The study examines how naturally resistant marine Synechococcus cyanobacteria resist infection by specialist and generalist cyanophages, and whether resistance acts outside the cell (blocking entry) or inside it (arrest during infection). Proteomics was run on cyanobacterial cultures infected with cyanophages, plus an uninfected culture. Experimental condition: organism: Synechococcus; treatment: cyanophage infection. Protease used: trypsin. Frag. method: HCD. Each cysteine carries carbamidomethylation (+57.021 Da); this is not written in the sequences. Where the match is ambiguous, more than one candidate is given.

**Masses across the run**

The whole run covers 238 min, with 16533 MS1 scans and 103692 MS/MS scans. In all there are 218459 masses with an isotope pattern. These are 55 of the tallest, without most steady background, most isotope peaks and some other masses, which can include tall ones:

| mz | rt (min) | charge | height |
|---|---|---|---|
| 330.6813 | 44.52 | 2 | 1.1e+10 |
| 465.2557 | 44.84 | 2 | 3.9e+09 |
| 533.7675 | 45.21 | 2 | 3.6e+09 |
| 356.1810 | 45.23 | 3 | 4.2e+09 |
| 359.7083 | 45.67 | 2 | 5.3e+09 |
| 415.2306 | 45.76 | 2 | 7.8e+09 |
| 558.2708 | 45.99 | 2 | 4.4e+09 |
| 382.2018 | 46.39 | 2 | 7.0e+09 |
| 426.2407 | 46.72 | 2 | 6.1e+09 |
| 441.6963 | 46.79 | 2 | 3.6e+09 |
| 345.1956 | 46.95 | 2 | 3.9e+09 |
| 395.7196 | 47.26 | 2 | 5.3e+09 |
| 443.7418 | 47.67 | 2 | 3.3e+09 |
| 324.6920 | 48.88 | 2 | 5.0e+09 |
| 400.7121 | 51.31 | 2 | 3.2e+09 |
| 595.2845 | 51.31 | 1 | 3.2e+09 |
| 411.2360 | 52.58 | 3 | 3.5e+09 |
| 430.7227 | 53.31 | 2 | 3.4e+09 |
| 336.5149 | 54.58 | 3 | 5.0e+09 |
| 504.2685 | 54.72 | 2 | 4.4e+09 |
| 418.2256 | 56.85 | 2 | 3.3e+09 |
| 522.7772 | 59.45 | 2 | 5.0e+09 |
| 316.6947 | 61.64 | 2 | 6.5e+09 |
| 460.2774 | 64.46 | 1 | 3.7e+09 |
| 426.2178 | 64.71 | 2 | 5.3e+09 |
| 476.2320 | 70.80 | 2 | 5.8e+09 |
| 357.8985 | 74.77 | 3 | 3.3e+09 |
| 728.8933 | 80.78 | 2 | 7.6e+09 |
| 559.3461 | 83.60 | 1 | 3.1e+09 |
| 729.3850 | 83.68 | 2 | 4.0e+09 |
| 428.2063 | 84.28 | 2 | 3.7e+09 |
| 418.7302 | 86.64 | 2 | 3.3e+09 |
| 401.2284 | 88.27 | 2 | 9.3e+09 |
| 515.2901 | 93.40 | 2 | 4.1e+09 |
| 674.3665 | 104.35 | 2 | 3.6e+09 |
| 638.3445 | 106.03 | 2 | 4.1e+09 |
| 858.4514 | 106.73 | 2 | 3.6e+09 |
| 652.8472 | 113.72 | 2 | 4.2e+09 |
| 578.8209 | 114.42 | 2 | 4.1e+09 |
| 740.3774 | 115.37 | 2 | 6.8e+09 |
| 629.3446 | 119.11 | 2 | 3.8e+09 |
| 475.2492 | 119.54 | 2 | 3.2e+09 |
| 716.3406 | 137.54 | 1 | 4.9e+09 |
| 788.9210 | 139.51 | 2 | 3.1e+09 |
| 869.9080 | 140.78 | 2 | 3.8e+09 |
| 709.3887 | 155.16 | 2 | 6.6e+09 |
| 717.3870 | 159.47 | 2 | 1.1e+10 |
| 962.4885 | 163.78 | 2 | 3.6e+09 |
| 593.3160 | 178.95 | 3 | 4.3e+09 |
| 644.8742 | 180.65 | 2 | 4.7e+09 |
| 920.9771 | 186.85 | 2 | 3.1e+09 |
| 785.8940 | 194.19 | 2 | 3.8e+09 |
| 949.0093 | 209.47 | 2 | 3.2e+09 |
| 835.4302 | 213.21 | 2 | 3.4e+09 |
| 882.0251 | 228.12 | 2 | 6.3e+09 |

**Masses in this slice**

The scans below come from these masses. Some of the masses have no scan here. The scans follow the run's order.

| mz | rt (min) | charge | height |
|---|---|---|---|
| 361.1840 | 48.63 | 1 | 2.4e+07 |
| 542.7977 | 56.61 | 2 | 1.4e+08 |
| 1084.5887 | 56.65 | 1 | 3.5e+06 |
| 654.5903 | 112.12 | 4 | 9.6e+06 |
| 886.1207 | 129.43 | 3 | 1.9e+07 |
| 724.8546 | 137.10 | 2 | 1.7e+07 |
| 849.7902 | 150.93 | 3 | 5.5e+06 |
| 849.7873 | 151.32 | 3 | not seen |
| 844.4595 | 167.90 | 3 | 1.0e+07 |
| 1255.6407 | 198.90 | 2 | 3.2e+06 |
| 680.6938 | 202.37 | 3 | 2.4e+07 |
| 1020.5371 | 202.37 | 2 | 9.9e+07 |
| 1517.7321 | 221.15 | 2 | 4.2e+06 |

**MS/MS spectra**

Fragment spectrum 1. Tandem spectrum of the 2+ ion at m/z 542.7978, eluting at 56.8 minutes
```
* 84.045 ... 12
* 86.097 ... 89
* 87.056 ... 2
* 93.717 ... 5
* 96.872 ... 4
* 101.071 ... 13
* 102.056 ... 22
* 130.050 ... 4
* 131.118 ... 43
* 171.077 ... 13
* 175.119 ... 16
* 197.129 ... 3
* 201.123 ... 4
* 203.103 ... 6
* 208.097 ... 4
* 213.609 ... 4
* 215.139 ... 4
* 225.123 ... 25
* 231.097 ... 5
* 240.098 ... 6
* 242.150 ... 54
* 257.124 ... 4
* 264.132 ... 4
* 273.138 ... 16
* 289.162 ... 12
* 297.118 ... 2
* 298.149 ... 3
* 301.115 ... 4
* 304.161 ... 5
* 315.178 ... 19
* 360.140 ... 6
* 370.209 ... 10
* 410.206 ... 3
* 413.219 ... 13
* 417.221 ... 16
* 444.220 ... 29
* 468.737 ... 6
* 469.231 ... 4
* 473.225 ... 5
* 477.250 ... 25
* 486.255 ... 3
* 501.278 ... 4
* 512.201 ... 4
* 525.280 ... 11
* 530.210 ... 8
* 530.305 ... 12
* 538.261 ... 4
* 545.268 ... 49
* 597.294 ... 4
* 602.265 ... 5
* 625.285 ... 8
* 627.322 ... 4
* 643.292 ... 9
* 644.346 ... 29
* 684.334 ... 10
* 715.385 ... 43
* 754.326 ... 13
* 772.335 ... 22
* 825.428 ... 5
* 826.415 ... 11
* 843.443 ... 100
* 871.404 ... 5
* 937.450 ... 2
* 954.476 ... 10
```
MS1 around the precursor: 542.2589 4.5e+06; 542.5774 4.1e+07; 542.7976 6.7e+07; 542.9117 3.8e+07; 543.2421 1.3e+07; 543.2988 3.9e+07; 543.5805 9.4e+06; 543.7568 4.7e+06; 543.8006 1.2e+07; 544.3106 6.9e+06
Putative peptide: LQQANLQNR, probability 99%
Peak labels:
* 175.119 = y1
* 289.162 = y2
* 417.221 = y3
* 530.305 = y4
* 644.346 = y5
* 715.385 = y6
* 843.443 = y7
* 486.255 = y8++
* 242.150 = b2
* 370.209 = b3
* 627.322 = y5-NH3
* 826.415 = y7-NH3
* 954.476 = y8-NH3
* 225.123 = b2-NH3
* 538.261 = b5-NH3
* 257.124 = internal QQ
* 84.045 = imm Q-NH3
* 86.097 = imm L/I
* 87.056 = imm N
* 101.071 = imm Q

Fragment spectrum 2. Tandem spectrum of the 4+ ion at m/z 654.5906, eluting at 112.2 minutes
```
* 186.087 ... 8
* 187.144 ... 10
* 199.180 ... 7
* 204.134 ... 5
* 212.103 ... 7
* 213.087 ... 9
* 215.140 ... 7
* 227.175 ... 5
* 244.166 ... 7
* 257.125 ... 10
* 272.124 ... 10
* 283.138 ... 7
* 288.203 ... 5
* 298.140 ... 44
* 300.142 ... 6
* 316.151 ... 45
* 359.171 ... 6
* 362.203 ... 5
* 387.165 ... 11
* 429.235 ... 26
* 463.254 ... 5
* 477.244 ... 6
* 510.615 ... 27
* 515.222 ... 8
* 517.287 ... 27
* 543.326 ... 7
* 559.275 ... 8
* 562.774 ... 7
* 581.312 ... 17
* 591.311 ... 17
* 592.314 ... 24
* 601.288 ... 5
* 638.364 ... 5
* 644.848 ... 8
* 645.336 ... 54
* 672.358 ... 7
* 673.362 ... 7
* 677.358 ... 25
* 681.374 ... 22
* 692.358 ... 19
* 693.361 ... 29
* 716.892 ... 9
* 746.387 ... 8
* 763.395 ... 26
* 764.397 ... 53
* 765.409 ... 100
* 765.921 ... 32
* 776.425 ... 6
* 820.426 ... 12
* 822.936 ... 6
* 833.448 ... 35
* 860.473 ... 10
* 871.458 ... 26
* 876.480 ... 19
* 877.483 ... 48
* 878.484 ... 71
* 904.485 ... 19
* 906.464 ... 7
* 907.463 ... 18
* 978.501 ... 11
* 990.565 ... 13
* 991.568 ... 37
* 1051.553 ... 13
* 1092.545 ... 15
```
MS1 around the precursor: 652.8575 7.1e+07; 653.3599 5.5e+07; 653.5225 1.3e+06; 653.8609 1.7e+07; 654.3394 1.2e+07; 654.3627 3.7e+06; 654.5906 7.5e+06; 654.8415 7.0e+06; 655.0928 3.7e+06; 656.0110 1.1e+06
Putative peptide: TSTLPNASTPDPASLQPSVRPGAHGR as its M+1 isotope, probability 90%
Peak labels:
* 517.287 = y10++
* 581.312 = y11++
* 681.374 = y13++
* 716.892 = y14++
* 510.615 = y15+++
* 822.936 = y16++
* 871.458 = y17++
* 272.124 = b3-H2O
* 283.138 = internal PNA

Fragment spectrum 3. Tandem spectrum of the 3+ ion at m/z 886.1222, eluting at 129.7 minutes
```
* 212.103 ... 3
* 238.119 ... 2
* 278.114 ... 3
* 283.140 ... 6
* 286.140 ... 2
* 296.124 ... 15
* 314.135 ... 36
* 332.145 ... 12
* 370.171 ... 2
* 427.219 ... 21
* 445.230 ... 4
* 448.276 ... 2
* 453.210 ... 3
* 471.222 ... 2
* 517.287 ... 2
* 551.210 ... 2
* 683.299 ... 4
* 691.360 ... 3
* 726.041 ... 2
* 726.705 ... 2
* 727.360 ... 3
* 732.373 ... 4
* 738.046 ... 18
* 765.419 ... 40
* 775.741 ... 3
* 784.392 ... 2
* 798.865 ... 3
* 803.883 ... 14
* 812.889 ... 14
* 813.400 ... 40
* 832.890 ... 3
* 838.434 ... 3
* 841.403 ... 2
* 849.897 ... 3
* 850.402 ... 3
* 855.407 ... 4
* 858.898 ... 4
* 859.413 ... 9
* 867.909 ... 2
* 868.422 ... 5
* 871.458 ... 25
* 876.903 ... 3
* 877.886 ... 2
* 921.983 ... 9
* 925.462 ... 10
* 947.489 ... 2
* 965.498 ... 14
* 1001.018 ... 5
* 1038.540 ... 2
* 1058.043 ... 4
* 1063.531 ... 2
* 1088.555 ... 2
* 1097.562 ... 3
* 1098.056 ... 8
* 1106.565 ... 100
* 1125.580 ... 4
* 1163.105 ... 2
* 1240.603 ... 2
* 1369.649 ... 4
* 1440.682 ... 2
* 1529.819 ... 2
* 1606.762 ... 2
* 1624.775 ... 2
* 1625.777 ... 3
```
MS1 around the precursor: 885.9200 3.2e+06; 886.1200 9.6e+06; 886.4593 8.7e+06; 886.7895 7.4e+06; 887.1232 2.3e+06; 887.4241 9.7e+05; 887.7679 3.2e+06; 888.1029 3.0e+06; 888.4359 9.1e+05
Putative peptide: [Acetyl]-TSTLPNASTPDPASLQPSVRPGAHGR, probability 90%
Peak labels:
* 517.287 = y10++
* 1529.819 = y15
* 765.419 = y15++
* 871.458 = y17++
* 921.983 = y18++
* 965.498 = y19++
* 1001.018 = y20++
* 1058.043 = y21++
* 1106.565 = y22++
* 1163.105 = y23++
* 775.741 = y23+++
* 838.434 = y25+++
* 332.145 = b3
* 445.230 = b4
* 727.360 = b7
* 1097.562 = y22-H2O++
* 1098.056 = y22-NH3++
* 314.135 = b3-H2O
* 427.219 = b4-H2O
* 1606.762 = b16-NH3
* 212.103 = internal PN
* 283.140 = internal PNA
* 286.140 = internal STP
* 370.171 = internal PNAS
* 471.222 = internal PNAST

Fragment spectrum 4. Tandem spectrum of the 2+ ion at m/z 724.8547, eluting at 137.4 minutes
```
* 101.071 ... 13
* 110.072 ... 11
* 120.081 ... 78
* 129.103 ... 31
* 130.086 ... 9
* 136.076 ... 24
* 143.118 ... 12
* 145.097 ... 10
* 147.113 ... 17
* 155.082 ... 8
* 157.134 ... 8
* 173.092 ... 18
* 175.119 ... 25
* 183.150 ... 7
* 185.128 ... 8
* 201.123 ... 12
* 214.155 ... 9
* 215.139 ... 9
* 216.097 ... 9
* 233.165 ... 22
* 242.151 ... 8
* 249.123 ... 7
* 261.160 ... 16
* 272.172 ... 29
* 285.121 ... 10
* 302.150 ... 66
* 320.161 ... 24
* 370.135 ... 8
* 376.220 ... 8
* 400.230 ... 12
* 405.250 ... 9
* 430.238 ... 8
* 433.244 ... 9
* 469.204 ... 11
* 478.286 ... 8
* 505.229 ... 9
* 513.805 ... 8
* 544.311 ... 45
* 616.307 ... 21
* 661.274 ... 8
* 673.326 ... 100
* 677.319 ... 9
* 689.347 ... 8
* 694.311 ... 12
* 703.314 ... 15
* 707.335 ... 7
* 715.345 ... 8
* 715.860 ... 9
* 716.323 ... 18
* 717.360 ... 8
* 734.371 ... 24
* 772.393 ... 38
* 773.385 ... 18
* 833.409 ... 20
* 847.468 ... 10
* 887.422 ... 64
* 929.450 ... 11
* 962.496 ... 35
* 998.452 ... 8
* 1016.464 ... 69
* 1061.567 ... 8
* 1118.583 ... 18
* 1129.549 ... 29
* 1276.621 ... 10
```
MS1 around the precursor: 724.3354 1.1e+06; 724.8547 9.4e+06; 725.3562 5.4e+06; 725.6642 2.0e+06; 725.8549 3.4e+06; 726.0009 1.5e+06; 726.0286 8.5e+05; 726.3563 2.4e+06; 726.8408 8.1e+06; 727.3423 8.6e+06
Putative peptide: ATFLEDVGSEQPR, probability 99%
Peak labels:
* 175.119 = y1
* 272.172 = y2
* 400.230 = y3
* 616.307 = y5
* 673.326 = y6
* 772.393 = y7
* 887.422 = y8
* 1016.464 = y9
* 1129.549 = y10
* 1276.621 = y11
* 173.092 = b2
* 320.161 = b3
* 433.244 = b4
* 677.319 = b6
* 833.409 = b8
* 998.452 = y9-H2O
* 155.082 = b2-H2O
* 302.150 = b3-H2O
* 145.097 = a2
* 405.250 = a4
* 233.165 = internal FL-CO
* 249.123 = internal TF
* 261.160 = internal FL
* 505.229 = internal FLED
* 101.071 = imm Q
* 120.081 = imm F

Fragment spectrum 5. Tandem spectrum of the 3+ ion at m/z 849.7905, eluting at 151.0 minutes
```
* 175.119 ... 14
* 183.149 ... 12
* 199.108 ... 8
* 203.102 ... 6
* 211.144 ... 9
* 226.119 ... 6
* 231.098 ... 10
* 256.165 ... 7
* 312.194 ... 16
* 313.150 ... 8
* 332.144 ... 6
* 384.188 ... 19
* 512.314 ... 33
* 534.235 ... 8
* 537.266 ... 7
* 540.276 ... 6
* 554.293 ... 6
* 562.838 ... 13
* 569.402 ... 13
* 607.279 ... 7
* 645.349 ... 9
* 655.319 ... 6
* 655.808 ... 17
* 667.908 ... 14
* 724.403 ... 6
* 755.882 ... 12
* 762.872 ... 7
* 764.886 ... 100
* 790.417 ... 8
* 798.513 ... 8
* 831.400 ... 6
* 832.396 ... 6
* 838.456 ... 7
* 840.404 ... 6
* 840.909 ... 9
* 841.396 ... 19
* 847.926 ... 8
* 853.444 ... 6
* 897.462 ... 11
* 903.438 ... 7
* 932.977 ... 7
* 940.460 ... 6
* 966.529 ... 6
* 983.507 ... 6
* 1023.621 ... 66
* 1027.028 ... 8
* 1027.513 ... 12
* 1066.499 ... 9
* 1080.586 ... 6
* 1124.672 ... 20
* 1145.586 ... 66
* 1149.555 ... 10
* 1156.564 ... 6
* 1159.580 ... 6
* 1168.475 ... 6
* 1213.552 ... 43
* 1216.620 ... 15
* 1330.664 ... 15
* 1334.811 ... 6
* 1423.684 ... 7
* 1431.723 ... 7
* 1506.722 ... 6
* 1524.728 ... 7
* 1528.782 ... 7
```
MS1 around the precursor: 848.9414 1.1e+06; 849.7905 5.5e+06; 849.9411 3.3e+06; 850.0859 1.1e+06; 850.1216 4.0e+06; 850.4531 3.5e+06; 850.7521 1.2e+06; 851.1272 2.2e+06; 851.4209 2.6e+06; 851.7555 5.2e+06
Putative peptide: TGLVM[Oxidation]HGLDSGEPITPQTQPVLLK, probability 90%
Peak labels:
* 569.402 = y5
* 798.513 = y7
* 1023.621 = y9
* 512.314 = y9++
* 1124.672 = y10
* 562.838 = y10++
* 1334.811 = y12
* 667.908 = y12++
* 655.319 = b6
* 940.460 = b9
* 1213.552 = b12
* 607.279 = b12++
* 655.808 = b13++
* 1423.684 = b14
* 1524.728 = b15
* 762.872 = b15++
* 853.444 = y16-NH3++
* 1066.499 = b11-H2O
* 1149.555 = b12-CH4SO
* 1506.722 = b15-H2O
* 312.194 = internal PIT

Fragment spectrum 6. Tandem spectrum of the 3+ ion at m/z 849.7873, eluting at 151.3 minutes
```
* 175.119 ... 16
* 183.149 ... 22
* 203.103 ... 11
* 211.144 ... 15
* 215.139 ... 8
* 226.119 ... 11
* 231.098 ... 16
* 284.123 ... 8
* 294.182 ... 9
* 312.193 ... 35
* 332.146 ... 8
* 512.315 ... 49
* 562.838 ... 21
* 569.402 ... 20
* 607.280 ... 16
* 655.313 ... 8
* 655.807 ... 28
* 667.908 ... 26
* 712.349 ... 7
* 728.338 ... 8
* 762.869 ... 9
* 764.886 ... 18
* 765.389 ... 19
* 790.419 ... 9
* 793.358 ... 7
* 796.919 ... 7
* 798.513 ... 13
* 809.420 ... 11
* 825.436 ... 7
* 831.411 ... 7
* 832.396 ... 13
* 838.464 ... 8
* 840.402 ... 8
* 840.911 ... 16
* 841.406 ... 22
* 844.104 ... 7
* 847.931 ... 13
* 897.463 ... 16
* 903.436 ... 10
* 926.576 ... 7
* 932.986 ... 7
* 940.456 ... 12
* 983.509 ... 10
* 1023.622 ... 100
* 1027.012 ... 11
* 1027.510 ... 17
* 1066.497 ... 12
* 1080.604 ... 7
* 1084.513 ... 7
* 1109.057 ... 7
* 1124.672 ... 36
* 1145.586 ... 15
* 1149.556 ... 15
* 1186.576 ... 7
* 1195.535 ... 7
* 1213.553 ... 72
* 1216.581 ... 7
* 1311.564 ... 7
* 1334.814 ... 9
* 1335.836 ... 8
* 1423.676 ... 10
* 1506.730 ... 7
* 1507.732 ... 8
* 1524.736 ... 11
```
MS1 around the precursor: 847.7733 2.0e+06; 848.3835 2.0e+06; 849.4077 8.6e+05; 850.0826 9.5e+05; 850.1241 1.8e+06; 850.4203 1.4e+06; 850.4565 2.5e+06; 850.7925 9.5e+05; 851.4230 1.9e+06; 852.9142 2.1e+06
The same precursor as scan 5 and at about the same time. Shared peaks include that scan's y5, y7, y9, y9++, y10, y10++, y12 and y12++.
Putative peptide: TGLVM[Oxidation]HGLDSGEPITPQTQPVLLK, probability 98%
Peak labels:
* 569.402 = y5
* 798.513 = y7
* 926.576 = y8
* 1023.622 = y9
* 512.315 = y9++
* 1124.672 = y10
* 562.838 = y10++
* 1334.814 = y12
* 667.908 = y12++
* 712.349 = b7
* 825.436 = b8
* 940.456 = b9
* 1084.513 = b11
* 1213.553 = b12
* 607.280 = b12++
* 655.807 = b13++
* 1423.676 = b14
* 1524.736 = b15
* 762.869 = b15++
* 1066.497 = b11-H2O
* 1149.556 = b12-CH4SO
* 1195.535 = b12-H2O
* 1506.730 = b15-H2O
* 844.104 = precursor-NH3+++
* 183.149 = internal PI-CO
* 211.144 = internal PI
* 215.139 = internal IT
* 226.119 = internal PQ
* 284.123 = internal GEP
* 294.182 = internal PIT-H2O
* 312.193 = internal PIT
* 1507.732 = b15-H2O isotope

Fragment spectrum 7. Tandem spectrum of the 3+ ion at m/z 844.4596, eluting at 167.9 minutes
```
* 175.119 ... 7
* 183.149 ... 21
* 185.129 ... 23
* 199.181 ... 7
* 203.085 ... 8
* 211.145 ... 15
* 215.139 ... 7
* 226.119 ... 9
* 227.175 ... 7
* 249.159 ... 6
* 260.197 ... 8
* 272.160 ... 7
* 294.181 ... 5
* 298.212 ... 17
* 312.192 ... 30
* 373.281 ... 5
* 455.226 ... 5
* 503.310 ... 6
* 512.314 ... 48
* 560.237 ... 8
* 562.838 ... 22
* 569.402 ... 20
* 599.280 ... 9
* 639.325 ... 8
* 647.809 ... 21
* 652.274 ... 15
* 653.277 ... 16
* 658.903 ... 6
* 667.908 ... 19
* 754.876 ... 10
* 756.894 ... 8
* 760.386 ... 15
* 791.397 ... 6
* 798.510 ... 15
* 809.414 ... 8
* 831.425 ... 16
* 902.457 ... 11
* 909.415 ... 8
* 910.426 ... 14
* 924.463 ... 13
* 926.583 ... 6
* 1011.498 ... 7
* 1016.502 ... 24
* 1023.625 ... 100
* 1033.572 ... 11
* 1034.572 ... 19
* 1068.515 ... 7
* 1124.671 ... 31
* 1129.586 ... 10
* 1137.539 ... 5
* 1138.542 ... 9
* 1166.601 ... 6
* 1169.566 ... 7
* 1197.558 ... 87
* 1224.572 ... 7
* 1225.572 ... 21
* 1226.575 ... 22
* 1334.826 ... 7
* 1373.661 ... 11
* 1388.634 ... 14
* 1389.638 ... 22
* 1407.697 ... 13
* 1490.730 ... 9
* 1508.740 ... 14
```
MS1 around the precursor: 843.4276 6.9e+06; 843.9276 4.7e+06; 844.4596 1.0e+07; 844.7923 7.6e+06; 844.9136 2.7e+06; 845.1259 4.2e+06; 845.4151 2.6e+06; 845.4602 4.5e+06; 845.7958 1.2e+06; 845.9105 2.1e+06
Compared with scan 6, this peptide measures about 15.98 Da lighter. The peaks in common include that scan's y5, y7, y9, y9++, y10, y10++ and y12++. Moved by the same mass, divided by the ion's charge: that scan's b9 to 924.463, b11 to 1068.515, b12 to 1197.558, b12++ to 599.280, b13++ to 647.809.
Putative peptide: TGLVMHGLDSGEPITPQTQPVLLK, probability 99%
Peak labels:
* 260.197 = y2
* 373.281 = y3
* 569.402 = y5
* 798.510 = y7
* 1023.625 = y9
* 512.314 = y9++
* 1124.671 = y10
* 562.838 = y10++
* 667.908 = y12++
* 272.160 = b3
* 639.325 = b6
* 924.463 = b9
* 1011.498 = b10
* 1068.515 = b11
* 1197.558 = b12
* 599.280 = b12++
* 647.809 = b13++
* 1407.697 = b14
* 1508.740 = b15
* 754.876 = b15++
* 503.310 = y9-H2O++
* 658.903 = y12-H2O++
* 1490.730 = b15-H2O
* 1169.566 = a12
* 183.149 = internal PI-CO
* 199.181 = internal LL-CO
* 211.145 = internal PI
* 215.139 = internal IT
* 226.119 = internal PQ
* 227.175 = internal LL
* 294.181 = internal PIT-H2O
* 312.192 = internal PIT
* 455.226 = internal PQTQ

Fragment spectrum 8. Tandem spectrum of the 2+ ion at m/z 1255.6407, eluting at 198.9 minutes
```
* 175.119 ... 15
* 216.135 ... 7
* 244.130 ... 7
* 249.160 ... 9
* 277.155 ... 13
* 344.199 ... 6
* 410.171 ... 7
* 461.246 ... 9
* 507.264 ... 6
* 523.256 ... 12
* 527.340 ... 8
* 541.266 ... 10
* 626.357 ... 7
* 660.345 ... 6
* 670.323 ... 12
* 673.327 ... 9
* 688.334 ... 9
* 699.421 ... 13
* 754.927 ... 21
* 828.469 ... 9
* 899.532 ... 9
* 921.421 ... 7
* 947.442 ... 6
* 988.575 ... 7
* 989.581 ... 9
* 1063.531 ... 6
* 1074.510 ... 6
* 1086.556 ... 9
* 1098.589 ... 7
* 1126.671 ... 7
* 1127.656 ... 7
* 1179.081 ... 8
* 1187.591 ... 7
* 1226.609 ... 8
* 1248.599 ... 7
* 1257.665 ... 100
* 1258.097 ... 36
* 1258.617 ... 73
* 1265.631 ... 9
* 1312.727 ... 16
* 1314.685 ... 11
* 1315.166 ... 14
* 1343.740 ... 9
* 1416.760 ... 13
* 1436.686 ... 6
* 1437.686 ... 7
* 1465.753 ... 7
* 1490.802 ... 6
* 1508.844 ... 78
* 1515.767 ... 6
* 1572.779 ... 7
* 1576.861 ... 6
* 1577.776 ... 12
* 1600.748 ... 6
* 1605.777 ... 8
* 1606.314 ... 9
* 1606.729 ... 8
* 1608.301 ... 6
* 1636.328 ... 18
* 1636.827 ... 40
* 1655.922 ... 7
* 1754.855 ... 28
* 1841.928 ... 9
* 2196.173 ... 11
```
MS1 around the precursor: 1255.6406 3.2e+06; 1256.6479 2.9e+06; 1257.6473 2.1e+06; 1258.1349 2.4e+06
Putative peptide: unassigned

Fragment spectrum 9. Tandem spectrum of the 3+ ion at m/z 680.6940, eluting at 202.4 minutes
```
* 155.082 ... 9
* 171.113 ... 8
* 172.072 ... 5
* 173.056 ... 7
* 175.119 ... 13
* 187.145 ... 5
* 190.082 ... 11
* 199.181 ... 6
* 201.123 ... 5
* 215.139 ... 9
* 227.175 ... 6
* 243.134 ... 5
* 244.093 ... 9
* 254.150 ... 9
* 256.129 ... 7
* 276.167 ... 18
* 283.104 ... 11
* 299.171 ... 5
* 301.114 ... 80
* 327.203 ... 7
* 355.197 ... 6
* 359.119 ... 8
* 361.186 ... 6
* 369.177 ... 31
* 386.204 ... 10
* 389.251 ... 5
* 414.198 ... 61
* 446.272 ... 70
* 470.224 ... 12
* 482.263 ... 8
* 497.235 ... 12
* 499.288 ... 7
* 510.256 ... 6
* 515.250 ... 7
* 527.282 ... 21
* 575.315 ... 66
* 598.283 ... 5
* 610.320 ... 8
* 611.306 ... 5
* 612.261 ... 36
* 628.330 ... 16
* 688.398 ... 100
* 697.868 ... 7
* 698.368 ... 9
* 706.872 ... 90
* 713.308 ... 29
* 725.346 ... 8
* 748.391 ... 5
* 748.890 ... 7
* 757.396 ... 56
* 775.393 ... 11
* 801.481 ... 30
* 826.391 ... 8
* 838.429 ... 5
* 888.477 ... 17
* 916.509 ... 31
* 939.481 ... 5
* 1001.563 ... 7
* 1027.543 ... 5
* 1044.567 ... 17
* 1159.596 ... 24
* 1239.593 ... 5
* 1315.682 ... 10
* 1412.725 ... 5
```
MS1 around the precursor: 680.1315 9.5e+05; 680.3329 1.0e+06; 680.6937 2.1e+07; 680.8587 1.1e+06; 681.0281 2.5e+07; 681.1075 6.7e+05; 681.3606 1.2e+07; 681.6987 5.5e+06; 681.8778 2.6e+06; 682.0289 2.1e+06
Putative peptide: DGQLITPGVDQDILEGITR, probability 99%
Peak labels:
* 175.119 = y1
* 276.167 = y2
* 389.251 = y3
* 446.272 = y4
* 575.315 = y5
* 688.398 = y6
* 801.481 = y7
* 916.509 = y8
* 1044.567 = y9
* 1159.596 = y10
* 1315.682 = y12
* 706.872 = y13++
* 757.396 = y14++
* 173.056 = b2
* 301.114 = b3
* 414.198 = b4
* 527.282 = b5
* 628.330 = b6
* 1239.593 = b12
* 1027.543 = y9-NH3
* 697.868 = y13-H2O++
* 748.391 = y14-H2O++
* 748.890 = y14-NH3++
* 283.104 = b3-H2O
* 510.256 = b5-NH3
* 610.320 = b6-H2O
* 611.306 = b6-NH3
* 386.204 = a4
* 499.288 = a5
* 155.082 = internal PG
* 171.113 = internal GI
* 187.145 = internal IT-CO
* 199.181 = internal LI-CO
* 215.139 = internal IT
* 227.175 = internal LI
* 243.134 = internal LE
* 244.093 = internal DQ
* 254.150 = internal PGV
* 256.129 = internal TPG
* 299.171 = internal GQL
* 355.197 = internal TPGV
* 359.119 = internal DQD
* 369.177 = internal PGVD
* 497.235 = internal PGVDQ
* 612.261 = internal PGVDQD
* 698.368 = y13-H2O++ isotope

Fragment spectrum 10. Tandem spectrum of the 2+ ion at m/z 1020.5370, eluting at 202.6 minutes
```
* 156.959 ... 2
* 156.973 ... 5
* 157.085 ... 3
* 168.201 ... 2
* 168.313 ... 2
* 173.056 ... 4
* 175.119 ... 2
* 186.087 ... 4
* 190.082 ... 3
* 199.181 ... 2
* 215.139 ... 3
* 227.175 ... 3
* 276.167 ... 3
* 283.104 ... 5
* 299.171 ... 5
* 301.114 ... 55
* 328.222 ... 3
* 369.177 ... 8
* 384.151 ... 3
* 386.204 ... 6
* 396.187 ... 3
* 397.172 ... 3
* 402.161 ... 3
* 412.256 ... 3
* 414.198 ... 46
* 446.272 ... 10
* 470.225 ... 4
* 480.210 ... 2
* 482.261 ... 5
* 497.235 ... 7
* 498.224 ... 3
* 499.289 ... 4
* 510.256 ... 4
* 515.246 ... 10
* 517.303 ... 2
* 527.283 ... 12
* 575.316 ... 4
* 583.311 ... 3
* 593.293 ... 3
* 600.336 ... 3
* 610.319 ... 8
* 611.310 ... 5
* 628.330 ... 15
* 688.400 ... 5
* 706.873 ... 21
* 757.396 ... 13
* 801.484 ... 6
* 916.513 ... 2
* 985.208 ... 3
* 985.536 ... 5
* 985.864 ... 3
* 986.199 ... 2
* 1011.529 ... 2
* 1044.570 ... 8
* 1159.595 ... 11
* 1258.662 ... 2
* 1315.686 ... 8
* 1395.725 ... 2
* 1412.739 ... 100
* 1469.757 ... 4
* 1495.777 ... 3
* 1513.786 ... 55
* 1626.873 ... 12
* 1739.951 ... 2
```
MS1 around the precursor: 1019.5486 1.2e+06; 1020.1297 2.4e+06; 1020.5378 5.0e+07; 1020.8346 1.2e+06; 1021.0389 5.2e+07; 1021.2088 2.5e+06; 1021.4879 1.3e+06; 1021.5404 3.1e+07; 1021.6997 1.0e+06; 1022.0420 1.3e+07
Same neutral mass as scan 9, in a different charge state and at about the same time. The peaks in common include that scan's y6, y7, y8, y9, y10, y12, y13++ and y14++.
Putative peptide: DGQLITPGVDQDILEGITR, probability 99%
Peak labels:
* 175.119 = y1
* 276.167 = y2
* 446.272 = y4
* 575.316 = y5
* 688.400 = y6
* 801.484 = y7
* 916.513 = y8
* 1044.570 = y9
* 1159.595 = y10
* 1258.662 = y11
* 1315.686 = y12
* 1412.739 = y13
* 706.873 = y13++
* 1513.786 = y14
* 757.396 = y14++
* 1626.873 = y15
* 1739.951 = y16
* 173.056 = b2
* 301.114 = b3
* 414.198 = b4
* 527.283 = b5
* 628.330 = b6
* 1495.777 = y14-H2O
* 283.104 = b3-H2O
* 396.187 = b4-H2O
* 397.172 = b4-NH3
* 510.256 = b5-NH3
* 610.319 = b6-H2O
* 386.204 = a4
* 499.289 = a5
* 600.336 = a6
* 1011.529 = precursor-H2O++
* 186.087 = internal GQ
* 199.181 = internal LI-CO
* 215.139 = internal IT
* 227.175 = internal LI
* 299.171 = internal GQL
* 328.222 = internal LIT
* 369.177 = internal PGVD
* 412.256 = internal GQLI
* 497.235 = internal PGVDQ

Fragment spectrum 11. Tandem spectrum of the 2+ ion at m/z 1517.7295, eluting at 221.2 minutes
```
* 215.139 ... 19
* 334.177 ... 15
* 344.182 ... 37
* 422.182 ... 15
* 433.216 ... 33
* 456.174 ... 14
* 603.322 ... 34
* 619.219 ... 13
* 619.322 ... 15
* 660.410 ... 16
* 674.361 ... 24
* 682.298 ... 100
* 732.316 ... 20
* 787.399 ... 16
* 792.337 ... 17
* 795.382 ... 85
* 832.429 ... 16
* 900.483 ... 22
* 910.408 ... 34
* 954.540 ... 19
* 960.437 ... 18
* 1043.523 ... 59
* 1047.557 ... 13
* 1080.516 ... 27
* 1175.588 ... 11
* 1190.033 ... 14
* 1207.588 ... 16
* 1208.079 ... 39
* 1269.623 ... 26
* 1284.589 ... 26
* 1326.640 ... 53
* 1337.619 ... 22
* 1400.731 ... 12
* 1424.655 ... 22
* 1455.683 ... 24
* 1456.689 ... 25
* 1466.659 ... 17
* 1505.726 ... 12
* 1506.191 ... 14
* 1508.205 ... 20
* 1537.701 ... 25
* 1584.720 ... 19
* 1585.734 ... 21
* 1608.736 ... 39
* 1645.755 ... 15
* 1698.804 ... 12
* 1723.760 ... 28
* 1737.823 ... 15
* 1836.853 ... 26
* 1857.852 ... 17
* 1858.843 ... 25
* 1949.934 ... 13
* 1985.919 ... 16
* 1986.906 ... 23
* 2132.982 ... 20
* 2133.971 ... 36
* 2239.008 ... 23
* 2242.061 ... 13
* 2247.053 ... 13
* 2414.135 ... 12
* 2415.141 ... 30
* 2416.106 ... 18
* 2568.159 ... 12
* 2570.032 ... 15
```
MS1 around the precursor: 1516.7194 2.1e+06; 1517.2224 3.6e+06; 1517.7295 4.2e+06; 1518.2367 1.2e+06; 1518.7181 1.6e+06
Putative peptide: YGILGDPALFQCLEEGPEPNSAAGLGNSR as its M+2 isotope, probability 95%
Peak labels:
* 433.216 = y4
* 603.322 = y6
* 674.361 = y7
* 832.429 = y9
* 1043.523 = y11
* 1269.623 = y13
* 1326.640 = y14
* 1455.683 = y15
* 1584.720 = y16
* 1857.852 = y18
* 1985.919 = y19
* 2132.982 = y20
* 2414.135 = y23
* 1207.588 = y23++
* 334.177 = b3
* 787.399 = b8
* 900.483 = b9
* 1047.557 = b10
* 2568.159 = y25-H2O
* 1284.589 = y25-H2O++
* 1508.205 = precursor-NH3++
* 1208.079 = y23++ isotope
* 1456.689 = y15 isotope
* 1585.734 = y16 isotope
* 1858.843 = y18 isotope
* 1986.906 = y19 isotope
* 2133.971 = y20 isotope
* 2415.141 = y23 isotope

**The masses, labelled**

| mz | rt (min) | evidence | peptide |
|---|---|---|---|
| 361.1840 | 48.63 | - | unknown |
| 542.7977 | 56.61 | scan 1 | LQQANLQNR |
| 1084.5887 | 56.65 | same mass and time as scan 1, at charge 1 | LQQANLQNR |
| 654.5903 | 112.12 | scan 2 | TSTLPNASTPDPASLQPSVRPGAHGR as its M+1 isotope |
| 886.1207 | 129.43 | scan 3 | [Acetyl]-TSTLPNASTPDPASLQPSVRPGAHGR |
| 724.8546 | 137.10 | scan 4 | ATFLEDVGSEQPR |
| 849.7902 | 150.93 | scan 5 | TGLVM[Oxidation]HGLDSGEPITPQTQPVLLK |
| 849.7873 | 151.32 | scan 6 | TGLVM[Oxidation]HGLDSGEPITPQTQPVLLK |
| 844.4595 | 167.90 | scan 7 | TGLVMHGLDSGEPITPQTQPVLLK |
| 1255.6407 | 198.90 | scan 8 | unknown |
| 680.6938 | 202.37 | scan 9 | DGQLITPGVDQDILEGITR |
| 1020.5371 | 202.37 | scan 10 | DGQLITPGVDQDILEGITR |
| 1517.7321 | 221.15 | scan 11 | YGILGDPALFQCLEEGPEPNSAAGLGNSR as its M+2 isotope |